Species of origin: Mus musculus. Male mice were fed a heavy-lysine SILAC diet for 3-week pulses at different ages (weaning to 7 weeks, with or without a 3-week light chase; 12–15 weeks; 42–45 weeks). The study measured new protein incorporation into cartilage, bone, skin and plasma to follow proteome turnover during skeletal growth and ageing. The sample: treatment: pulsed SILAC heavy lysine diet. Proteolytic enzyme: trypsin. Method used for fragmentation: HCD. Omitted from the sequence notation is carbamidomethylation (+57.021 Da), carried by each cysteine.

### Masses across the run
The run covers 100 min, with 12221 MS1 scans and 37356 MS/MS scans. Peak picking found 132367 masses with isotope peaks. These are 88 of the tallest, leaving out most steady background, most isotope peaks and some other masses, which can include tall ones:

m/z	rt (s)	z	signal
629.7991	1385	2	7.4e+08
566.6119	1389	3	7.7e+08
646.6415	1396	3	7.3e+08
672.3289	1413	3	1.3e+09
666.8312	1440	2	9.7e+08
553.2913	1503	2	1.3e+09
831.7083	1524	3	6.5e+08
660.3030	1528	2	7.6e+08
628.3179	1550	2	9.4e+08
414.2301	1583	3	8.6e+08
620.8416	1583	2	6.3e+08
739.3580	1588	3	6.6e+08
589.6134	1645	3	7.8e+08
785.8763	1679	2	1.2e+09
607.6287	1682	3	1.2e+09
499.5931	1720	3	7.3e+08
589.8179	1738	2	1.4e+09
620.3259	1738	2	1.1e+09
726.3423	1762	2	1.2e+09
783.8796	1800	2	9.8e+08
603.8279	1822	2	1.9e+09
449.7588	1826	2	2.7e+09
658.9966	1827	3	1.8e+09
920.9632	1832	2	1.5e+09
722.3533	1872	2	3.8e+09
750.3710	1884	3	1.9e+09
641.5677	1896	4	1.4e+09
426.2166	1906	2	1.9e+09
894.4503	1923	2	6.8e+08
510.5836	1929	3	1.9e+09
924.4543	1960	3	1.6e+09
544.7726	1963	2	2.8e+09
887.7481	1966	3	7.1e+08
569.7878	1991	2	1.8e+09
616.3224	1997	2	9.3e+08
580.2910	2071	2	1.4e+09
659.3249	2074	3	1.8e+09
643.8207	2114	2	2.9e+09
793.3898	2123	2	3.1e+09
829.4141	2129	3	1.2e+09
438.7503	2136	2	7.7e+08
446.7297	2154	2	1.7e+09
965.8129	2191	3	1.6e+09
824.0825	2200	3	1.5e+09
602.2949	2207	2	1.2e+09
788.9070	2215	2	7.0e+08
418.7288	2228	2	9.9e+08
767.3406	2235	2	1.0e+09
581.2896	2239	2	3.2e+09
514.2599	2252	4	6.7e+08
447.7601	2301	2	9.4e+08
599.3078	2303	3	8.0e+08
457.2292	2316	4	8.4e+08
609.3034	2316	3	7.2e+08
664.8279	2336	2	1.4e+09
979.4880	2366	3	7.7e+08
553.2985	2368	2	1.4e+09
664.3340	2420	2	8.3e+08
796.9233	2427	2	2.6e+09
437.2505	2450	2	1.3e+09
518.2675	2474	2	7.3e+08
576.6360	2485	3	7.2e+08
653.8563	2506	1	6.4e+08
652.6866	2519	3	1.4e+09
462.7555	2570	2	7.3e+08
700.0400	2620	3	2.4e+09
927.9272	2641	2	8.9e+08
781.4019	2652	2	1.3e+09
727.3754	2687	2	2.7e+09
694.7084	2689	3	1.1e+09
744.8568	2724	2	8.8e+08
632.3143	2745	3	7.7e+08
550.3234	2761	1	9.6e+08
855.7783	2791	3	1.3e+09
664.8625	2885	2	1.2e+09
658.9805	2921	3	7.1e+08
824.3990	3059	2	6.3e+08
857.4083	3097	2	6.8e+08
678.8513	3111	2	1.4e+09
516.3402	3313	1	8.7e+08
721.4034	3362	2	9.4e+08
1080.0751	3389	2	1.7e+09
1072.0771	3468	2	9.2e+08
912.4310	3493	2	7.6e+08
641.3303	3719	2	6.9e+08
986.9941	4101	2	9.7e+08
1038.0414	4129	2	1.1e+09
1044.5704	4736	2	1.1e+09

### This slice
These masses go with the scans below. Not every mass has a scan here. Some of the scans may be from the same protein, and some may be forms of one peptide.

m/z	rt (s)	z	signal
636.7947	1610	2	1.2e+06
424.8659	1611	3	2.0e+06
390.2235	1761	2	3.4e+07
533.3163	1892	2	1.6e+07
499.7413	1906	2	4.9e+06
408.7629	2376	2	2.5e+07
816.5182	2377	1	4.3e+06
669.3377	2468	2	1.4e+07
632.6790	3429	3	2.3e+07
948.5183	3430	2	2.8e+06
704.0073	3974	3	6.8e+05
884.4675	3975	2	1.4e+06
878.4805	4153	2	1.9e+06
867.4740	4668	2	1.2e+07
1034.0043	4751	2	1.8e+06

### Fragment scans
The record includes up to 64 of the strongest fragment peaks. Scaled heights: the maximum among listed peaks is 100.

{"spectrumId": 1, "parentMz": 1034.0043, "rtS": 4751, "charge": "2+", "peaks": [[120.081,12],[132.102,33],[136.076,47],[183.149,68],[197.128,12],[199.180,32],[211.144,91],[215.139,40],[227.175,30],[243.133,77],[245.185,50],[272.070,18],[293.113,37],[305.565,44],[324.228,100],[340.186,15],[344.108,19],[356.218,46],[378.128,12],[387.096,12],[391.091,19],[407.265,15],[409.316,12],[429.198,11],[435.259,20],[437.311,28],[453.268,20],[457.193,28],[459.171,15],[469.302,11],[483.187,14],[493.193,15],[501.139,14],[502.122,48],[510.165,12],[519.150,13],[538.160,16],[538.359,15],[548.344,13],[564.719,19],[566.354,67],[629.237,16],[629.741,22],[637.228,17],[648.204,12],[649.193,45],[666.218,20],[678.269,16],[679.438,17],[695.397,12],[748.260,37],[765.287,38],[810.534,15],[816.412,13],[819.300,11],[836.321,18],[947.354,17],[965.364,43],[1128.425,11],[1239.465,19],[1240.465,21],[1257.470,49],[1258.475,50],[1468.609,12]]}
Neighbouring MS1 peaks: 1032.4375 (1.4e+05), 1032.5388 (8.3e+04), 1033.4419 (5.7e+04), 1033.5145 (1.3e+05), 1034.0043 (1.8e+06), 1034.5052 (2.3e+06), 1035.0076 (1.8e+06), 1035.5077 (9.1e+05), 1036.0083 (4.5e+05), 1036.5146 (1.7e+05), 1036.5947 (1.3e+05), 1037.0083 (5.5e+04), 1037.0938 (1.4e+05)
Fragment annotation:
120.081	imm. F
132.102	y1+
136.076	imm. Y
227.175	y2-H2O+
245.185	y2+
272.070	b2-NH3+
324.228	internal-PLL
340.186	internal-EPL
356.218	y3-H2O+
378.128	internal-DDF
387.096	b3-NH3+
391.091	internal-CDD
437.311	internal-PLLL
453.268	internal-EPLL
469.302	y4-H2O+
493.193	internal-AEYE
501.139	b4-H2O+
502.122	b4-NH3+
519.150	b4+
538.160	internal-CDDF
566.354	internal-PLLLE
648.204	b5-H2O+
649.193	b5-NH3+
666.218	b5+
679.438	internal-PLLLEI
748.260	b6-NH3+
765.287	b6+
810.534	y7+
819.300	b7-NH3+
836.321	b7+
947.354	b8-H2O+
965.364	b8+
1128.425	b9+
1239.465	b10-H2O+
1240.465	b10-H2O+ 13C
1257.470	b10+
1258.475	b10+ 13C
Match: QCDDFVAEYEPLLLEIL (confidence 0.99)
From: Prosaposin (Psap, Q61207)

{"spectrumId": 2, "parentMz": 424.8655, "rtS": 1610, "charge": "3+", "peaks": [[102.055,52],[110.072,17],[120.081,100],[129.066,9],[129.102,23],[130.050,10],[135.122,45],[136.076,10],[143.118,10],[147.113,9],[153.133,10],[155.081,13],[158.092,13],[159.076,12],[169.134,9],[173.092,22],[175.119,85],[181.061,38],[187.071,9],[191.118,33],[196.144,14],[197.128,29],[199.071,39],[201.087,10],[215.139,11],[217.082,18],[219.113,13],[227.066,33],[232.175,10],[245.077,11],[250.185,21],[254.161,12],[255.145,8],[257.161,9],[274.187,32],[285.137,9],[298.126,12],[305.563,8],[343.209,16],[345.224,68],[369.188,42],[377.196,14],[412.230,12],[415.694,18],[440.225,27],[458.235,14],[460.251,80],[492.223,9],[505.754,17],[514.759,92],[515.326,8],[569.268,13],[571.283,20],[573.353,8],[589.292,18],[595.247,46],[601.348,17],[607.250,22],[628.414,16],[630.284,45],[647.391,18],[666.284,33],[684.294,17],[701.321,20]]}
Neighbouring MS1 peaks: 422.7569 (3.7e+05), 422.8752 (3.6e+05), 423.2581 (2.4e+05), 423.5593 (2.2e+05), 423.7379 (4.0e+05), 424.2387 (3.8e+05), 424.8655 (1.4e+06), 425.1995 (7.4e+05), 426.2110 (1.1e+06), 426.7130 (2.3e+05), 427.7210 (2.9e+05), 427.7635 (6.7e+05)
Fragment annotation:
102.055	a1+
158.092	y1-NH3+
159.076	internal-DA-CO
173.092	internal-AE-CO
175.119	y1+
187.071	internal-DA
201.087	internal-AE
217.082	a2+
227.066	b2-H2O+
245.077	b2+
254.161	internal-PR
257.161	y2-NH3+
274.187	y2+
298.126	b5-H2O++
345.224	y3+
369.188	internal-DPR
440.225	internal-PRDA
460.251	y4+
505.754	y9-H2O++
514.759	y9++
569.268	internal-PRDAE
571.283	y5-H2O+
589.292	y5+
595.247	b5-H2O+
666.284	b6-H2O+
684.294	b6+
Match: EDPRDAEDAVR (confidence 0.99)
From: Serine/arginine-rich splicing factor 7 (Srsf7, Q8BL97)

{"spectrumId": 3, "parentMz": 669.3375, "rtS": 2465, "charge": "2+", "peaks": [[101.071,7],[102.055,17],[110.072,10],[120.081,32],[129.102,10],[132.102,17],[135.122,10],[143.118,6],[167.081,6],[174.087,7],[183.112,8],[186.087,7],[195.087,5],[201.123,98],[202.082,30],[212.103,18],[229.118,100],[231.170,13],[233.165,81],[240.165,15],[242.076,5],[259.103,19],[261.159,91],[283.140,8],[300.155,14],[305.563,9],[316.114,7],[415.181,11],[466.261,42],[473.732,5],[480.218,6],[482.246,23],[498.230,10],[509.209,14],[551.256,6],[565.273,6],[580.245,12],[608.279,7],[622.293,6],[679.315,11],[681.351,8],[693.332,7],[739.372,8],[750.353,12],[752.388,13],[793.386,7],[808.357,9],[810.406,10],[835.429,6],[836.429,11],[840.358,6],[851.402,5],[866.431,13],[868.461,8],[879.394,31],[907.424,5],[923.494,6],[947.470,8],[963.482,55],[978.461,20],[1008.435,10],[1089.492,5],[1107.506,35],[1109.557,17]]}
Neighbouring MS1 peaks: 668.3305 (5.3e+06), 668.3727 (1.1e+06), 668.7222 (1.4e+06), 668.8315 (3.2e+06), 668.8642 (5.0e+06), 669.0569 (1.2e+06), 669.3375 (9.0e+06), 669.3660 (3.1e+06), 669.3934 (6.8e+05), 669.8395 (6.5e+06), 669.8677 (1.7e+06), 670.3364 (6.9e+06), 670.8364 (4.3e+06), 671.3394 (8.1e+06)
Fragment annotation:
101.071	imm. Q
102.055	imm. E
110.072	imm. H
132.102	y1+
201.123	a2+
229.118	b2+
231.170	y2+
300.155	b3+
316.114	internal-EAD
415.181	b4+
739.372	y7+
793.386	b8+
810.406	y8+
923.494	y9+
978.461	b10+
1089.492	b11-H2O+
1107.506	b11+
1109.557	y11+
Match: VEADLAGHGQEVL (confidence 0.95)
From: Myoglobin (Mb, P04247)

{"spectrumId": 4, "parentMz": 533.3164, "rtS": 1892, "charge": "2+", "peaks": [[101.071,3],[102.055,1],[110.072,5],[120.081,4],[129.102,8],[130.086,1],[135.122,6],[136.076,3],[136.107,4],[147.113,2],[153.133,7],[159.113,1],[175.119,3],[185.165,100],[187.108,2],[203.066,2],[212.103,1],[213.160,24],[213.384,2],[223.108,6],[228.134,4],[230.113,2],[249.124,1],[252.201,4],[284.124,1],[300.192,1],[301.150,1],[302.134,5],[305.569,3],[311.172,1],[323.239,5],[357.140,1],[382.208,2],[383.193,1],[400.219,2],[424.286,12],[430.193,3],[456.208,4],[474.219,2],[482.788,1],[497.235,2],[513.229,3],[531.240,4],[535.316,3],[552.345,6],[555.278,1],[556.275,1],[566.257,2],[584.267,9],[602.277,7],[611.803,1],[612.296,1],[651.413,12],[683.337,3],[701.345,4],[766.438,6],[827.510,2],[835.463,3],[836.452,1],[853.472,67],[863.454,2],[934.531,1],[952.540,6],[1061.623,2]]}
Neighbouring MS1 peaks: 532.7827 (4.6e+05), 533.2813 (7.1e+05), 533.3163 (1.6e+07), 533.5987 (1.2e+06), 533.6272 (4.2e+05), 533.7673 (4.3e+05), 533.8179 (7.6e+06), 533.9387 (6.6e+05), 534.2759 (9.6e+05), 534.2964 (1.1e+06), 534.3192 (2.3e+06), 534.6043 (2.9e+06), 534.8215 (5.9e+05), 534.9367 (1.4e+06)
Fragment annotation:
101.071	imm. Q
135.122	y1-H2O+
136.107	y1-NH3+
153.133	y1+
159.113	internal-VS-CO
185.165	a2+
187.108	internal-VS
203.066	internal-SD
212.103	internal-QT-H2O
213.160	b2+
228.134	internal-VQ
230.113	internal-QT
252.201	y2+
284.124	internal-VSD-H2O
300.192	b3+
301.150	internal-QTA
302.134	internal-VSD
323.239	y3+
400.219	internal-VQTA
424.286	y4+
430.193	internal-SDVQ
535.316	y5-NH3+
552.345	y5+
651.413	y6+
766.438	y7+
835.463	y8-H2O+
836.452	y8-NH3+
853.472	y8+
934.531	y9-H2O+
952.540	y9+
Match: LVSDVQTAVK[Label:13C(6)] (confidence 0.99)
From: Prosaposin (Psap, Q61207)

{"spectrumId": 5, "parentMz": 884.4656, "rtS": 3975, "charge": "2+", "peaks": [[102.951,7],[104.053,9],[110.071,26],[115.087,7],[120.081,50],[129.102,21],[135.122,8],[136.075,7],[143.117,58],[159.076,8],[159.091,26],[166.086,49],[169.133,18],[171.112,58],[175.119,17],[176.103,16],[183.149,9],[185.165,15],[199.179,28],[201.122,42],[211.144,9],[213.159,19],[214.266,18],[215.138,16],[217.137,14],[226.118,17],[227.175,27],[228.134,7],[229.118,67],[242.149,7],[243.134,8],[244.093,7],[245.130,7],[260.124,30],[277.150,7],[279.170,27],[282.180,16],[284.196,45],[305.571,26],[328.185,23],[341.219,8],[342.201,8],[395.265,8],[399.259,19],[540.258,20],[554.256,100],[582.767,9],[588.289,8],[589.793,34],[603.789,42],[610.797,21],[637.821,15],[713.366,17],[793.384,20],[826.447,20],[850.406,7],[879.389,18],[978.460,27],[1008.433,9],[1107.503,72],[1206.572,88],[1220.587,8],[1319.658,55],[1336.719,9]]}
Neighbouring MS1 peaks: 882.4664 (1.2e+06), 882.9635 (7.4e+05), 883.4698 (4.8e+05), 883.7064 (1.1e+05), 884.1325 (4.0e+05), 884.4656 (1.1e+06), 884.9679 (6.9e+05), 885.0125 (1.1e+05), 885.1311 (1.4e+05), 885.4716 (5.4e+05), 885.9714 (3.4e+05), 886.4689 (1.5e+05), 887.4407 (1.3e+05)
Against scan 3, the neutral mass is about 430.26 Da heavier. The peaks in common include scan 3's b2+, b8+, b10+ and b11+.
Fragment annotation:
110.071	imm. H
120.081	imm. F
143.117	internal-IG-CO
166.086	y1+
171.112	internal-IG
185.165	internal-VL-CO
199.179	internal-LI-CO
201.122	a2+
213.159	internal-VL
227.175	internal-LI
229.118	b2+
242.149	internal-LAG
279.170	y2+
284.196	internal-LIG
342.201	internal-EVL
554.256	b11++
603.789	b12++
793.384	b8+
850.406	b9+
978.460	b10+
1107.503	b11+
1206.572	b12+
1319.658	b13+
1336.719	y13-NH3+
Match: VEADLAGHGQEVLIGLF (confidence 0.99)
From: Myoglobin (Mb, P04247)

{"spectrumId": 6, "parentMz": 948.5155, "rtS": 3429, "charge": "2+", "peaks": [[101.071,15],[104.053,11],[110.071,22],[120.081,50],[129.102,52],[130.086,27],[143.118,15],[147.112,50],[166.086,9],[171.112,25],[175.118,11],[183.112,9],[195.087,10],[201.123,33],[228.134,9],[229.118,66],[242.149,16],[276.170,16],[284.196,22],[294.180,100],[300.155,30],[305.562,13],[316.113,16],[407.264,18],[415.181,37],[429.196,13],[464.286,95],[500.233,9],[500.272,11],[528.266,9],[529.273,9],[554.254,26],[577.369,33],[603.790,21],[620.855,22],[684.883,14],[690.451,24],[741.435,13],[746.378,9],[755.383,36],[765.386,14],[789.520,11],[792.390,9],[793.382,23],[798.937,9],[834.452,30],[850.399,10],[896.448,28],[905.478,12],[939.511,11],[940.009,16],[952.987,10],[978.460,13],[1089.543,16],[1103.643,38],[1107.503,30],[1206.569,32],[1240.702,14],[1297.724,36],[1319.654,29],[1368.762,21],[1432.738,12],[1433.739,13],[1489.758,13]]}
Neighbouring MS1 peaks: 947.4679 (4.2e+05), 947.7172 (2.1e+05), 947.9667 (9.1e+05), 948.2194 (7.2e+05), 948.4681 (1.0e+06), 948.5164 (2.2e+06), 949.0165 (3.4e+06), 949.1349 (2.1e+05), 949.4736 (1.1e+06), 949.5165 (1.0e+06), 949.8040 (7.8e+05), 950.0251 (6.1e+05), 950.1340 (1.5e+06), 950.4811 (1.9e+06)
Against scan 5, the neutral mass is about 128.10 Da heavier. Shared peaks include scan 5's b8+, b9+, b10+, b11+, b11++, b12+, b12++ and b13+. Shifted by that mass: scan 5's y1+ to 294.180 (y2+ here), y2+ to 407.264 (y3+ here).
Fragment annotation:
101.071	imm. Q
110.071	imm. H
120.081	imm. F
129.102	y1-H2O+
130.086	y1-NH3+
143.118	internal-IG-CO
147.112	y1+
171.112	internal-IG
195.087	internal-GH
201.123	a2+
229.118	b2+
242.149	internal-LAG
276.170	y2-H2O+
284.196	internal-LIG
294.180	y2+
300.155	b3+
316.113	internal-EAD
407.264	y3+
415.181	b4+
429.196	internal-EADL
464.286	y4+
500.272	a5+
528.266	b5+
554.254	b11++
577.369	y5+
603.790	b12++
620.855	y11++
684.883	y13++
690.451	y6+
765.386	a8+
789.520	y7+
793.382	b8+
798.937	y15++
834.452	y16++
850.399	b9+
939.511	precursor-H2O++
940.009	precursor-H2O++ 13C
978.460	b10+
1103.643	y10+
1107.503	b11+
1206.569	b12+
1240.702	y11+
1297.724	y12+
1319.654	b13+
1368.762	y13+
1432.738	b14+
1433.739	b14+ 13C
1489.758	b15+
Match: VEADLAGHGQEVLIGLFK (confidence 0.99)
From: Myoglobin (Mb, P04247)

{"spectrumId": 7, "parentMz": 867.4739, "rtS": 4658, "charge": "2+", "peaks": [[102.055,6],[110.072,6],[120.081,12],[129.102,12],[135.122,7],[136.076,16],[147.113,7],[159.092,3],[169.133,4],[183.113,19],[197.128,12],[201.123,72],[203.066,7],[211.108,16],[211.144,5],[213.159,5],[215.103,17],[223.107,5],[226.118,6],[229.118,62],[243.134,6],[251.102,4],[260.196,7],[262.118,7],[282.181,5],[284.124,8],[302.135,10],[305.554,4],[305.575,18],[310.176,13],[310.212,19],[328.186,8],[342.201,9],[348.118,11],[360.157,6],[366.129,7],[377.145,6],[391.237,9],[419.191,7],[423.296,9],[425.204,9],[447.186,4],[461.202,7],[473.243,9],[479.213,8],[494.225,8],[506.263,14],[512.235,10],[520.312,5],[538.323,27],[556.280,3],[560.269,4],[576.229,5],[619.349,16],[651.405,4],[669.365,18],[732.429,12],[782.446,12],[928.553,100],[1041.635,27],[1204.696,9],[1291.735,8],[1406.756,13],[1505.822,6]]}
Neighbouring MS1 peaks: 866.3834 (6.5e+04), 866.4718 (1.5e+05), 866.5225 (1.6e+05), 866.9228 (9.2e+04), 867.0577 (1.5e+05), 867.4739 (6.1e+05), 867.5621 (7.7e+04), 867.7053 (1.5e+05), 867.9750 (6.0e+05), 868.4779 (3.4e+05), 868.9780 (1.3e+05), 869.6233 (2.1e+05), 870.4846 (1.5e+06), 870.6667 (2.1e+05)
Fragment annotation:
102.055	a1+
129.102	y1-H2O+
136.076	imm. Y
147.113	y1+
169.133	internal-PV-CO
197.128	internal-PV
201.123	a2+
203.066	internal-DS
211.108	b2-H2O+
211.144	internal-LP
213.159	internal-VI
215.103	internal-VD
223.107	internal-SY-CO
229.118	b2+
251.102	internal-SY
260.196	y2+
284.124	internal-VDS-H2O
302.135	internal-VDS
310.176	b3-H2O+
310.212	internal-LPV
328.186	b3+
342.201	internal-ILD
348.118	internal-DSY-H2O
360.157	internal-LDM
366.129	internal-DSY
391.237	y3+
423.296	internal-LPVI
425.204	b4-H2O+
473.243	internal-ILDM
479.213	internal-DSYL
506.263	y4+
512.235	b5-H2O+
538.323	internal-PVILD
619.349	y5+
669.365	internal-PVILDM
732.429	y6+
928.553	y8+
1041.635	y9+
1204.696	y10+
1291.735	y11+
1406.756	y12+
1505.822	y13+
Match: EVVDSYLPVILDMIK (confidence 0.99)
From: Prosaposin (Psap, Q61207)

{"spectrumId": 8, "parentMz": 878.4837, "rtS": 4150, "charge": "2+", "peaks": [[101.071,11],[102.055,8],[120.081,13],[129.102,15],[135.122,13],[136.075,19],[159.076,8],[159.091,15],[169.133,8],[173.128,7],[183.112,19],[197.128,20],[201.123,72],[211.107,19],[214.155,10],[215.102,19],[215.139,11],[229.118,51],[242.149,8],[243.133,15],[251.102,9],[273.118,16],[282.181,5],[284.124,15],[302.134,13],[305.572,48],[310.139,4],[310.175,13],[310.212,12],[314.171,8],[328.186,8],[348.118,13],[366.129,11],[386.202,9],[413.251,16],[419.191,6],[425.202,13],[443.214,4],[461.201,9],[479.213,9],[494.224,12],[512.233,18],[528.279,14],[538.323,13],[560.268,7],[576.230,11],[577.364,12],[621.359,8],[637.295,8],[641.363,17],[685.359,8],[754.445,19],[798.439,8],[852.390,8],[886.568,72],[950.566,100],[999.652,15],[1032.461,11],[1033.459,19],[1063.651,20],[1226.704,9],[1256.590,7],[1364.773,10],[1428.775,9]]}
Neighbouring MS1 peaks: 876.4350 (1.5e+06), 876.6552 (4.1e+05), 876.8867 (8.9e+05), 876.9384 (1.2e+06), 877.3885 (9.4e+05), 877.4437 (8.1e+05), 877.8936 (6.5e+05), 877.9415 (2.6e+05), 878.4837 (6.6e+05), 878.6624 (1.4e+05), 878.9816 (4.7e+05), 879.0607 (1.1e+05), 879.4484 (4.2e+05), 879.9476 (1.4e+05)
Against scan 7, the neutral mass is about 22.02 Da heavier. Shared peaks include scan 7's b2+ and b3+. Shifted by that mass: that scan's y3+ to 413.251, y4+ to 528.279, y5+ to 641.363, y6+ to 754.445, y8+ to 950.566.
Fragment annotation:
102.055	a1+
135.122	y1-H2O+
136.075	imm. Y
169.133	internal-PV-CO
197.128	internal-PV
201.123	a2+
211.107	b2-H2O+
215.102	internal-VD
229.118	b2+
251.102	internal-SY
284.124	internal-VDS-H2O
302.134	internal-VDS
310.175	b3-H2O+
310.212	internal-LPV
314.171	internal-VVD
328.186	b3+
348.118	internal-DSY-H2O
366.129	internal-DSY
413.251	y3+
425.202	b4-H2O+
443.214	b4+
479.213	internal-DSYL
512.233	b5-H2O+
528.279	y4+
538.323	internal-PVILD
577.364	y5-CH4SO+
641.363	y5+
685.359	internal-PVILDM[Oxidation]
754.445	y6+
886.568	y8-CH4SO+
950.566	y8+
999.652	y9-CH4SO+
1063.651	y9+
1226.704	y10+
1364.773	y12-CH4SO+
1428.775	y12+
Match: EVVDSYLPVILDM[Oxidation]IK[Label:13C(6)] (confidence 0.99)
From: Prosaposin (Psap, Q61207)

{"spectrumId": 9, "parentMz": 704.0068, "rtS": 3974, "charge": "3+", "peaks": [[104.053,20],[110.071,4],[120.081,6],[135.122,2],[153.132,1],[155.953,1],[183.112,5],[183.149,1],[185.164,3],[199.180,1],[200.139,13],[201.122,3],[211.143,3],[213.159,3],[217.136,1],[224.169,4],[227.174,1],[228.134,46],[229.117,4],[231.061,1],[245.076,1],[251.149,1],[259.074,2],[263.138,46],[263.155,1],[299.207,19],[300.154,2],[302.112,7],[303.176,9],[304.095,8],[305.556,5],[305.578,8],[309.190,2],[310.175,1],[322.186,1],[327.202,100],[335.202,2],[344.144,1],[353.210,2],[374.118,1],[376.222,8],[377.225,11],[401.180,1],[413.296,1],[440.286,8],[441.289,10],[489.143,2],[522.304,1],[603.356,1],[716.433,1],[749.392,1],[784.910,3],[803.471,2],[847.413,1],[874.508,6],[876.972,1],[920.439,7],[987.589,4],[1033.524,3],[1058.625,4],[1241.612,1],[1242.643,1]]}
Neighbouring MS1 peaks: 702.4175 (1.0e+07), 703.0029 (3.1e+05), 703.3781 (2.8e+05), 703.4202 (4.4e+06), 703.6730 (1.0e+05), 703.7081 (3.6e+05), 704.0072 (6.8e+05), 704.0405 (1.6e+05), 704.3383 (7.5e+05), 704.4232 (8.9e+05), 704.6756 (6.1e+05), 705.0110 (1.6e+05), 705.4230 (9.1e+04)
Fragment annotation:
104.053	imm. M
110.071	imm. H
120.081	imm. F
135.122	y1-H2O+
153.132	y1+
224.169	y2+
304.095	b3+
335.202	y3-H2O+
353.210	y3+
603.356	y11++
716.433	y6+
803.471	y7+
847.413	y15++
874.508	y8+
987.589	y9+
1058.625	y10+
Match: DGMLDDEEFALASHLIEAK[Label:13C(6)] (confidence 0.99)
From: EH domain-containing protein 2 (Ehd2, Q8BH64)

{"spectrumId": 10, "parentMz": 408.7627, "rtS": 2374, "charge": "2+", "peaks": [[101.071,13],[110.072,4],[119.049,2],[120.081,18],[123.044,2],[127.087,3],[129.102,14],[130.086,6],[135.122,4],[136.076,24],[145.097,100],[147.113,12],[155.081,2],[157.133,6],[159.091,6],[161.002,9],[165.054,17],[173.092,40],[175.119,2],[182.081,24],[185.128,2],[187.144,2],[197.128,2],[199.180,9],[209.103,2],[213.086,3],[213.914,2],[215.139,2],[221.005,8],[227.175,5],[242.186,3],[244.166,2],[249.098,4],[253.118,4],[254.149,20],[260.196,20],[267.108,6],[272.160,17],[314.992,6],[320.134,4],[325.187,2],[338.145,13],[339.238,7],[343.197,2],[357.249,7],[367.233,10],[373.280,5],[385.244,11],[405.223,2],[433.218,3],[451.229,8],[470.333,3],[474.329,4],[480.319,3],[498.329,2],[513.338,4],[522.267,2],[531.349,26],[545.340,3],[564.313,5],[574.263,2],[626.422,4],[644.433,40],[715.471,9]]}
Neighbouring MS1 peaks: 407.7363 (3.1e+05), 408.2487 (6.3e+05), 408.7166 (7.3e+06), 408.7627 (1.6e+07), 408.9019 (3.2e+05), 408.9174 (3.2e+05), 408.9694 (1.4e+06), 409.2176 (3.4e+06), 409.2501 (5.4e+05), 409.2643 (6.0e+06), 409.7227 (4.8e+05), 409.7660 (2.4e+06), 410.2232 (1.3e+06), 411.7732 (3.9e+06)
Fragment annotation:
129.102	y1-H2O+
130.086	y1-NH3+
145.097	a2+
147.113	y1+
155.081	b2-H2O+
157.133	internal-AL-CO
173.092	b2+
185.128	internal-AL
187.144	internal-TI-CO
197.128	internal-TI-H2O
199.180	internal-IL-CO
215.139	internal-TI
227.175	internal-IL
242.186	y2-H2O+
254.149	internal-LGT-H2O
260.196	y2+
272.160	internal-LGT
325.187	b4-H2O+
343.197	b4+
373.280	y3+
385.244	internal-LGTI
474.329	y4+
513.338	y5-H2O+
531.349	y5+
626.422	y6-H2O+
644.433	y6+
715.471	y7+
Match: TALGTILK (confidence 0.99)
From: Myoglobin (Mb, P04247)

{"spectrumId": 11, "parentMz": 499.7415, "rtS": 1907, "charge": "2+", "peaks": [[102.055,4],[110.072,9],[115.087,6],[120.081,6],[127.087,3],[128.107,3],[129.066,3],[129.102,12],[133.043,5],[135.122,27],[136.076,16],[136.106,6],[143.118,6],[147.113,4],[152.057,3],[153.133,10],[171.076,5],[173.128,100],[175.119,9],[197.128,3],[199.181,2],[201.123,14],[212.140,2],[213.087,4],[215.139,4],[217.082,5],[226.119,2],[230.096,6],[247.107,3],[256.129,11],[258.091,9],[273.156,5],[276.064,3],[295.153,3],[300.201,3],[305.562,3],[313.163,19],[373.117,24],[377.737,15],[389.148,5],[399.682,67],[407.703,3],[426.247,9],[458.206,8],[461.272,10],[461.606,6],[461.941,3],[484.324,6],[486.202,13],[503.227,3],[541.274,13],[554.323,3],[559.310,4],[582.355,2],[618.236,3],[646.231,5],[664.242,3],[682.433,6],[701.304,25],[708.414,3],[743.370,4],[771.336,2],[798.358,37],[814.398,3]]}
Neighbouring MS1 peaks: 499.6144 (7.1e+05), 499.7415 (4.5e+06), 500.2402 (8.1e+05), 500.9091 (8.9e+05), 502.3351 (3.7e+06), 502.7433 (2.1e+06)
Fragment annotation:
133.043	imm. C(cam)
135.122	y1-H2O+
136.106	y1-NH3+
153.133	y1+
173.128	a2+
201.123	b2+
230.096	internal-PC-CO
258.091	internal-PC
276.064	internal-CD
295.153	y2-H2O+
313.163	y2+
373.117	internal-PCD
389.148	internal-CDI
399.682	y6++
426.247	y3+
458.206	b4+
486.202	internal-LPCD
541.274	y4+
646.231	internal-PCDIC
701.304	y5+
798.358	y6+
Match: SLPCDICK[Label:13C(6)] (confidence 0.99)
From: Prosaposin (Psap, Q61207)

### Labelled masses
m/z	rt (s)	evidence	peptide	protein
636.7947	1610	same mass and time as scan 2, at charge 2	EDPRDAEDAVR	Srsf7
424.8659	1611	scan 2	EDPRDAEDAVR	Srsf7
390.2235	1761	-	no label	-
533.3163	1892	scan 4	LVSDVQTAVK[Label:13C(6)]	Psap
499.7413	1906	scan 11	SLPCDICK[Label:13C(6)]	Psap
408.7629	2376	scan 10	TALGTILK	Mb
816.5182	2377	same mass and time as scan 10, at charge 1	TALGTILK	Mb
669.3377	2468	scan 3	VEADLAGHGQEVL	Mb
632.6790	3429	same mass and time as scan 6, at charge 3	VEADLAGHGQEVLIGLFK	Mb
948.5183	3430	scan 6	VEADLAGHGQEVLIGLFK	Mb
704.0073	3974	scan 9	DGMLDDEEFALASHLIEAK[Label:13C(6)]	Ehd2
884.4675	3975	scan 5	VEADLAGHGQEVLIGLF	Mb
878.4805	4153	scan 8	EVVDSYLPVILDM[Oxidation]IK[Label:13C(6)]	Psap
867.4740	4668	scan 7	EVVDSYLPVILDMIK	Psap
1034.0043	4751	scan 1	QCDDFVAEYEPLLLEIL	Psap

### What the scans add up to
- Scans 1, 4, 7, 8 and 11: 4 peptides of Prosaposin (Psap, Q61207). These scans cover residues 60-67, 108-122, 203-212 and 483-499 of its 557 residues.
- Scans 3, 5, 6 and 10: 4 peptides of Myoglobin (Mb, P04247). These scans cover residues 18-35 and 71-78 of its 154 residues.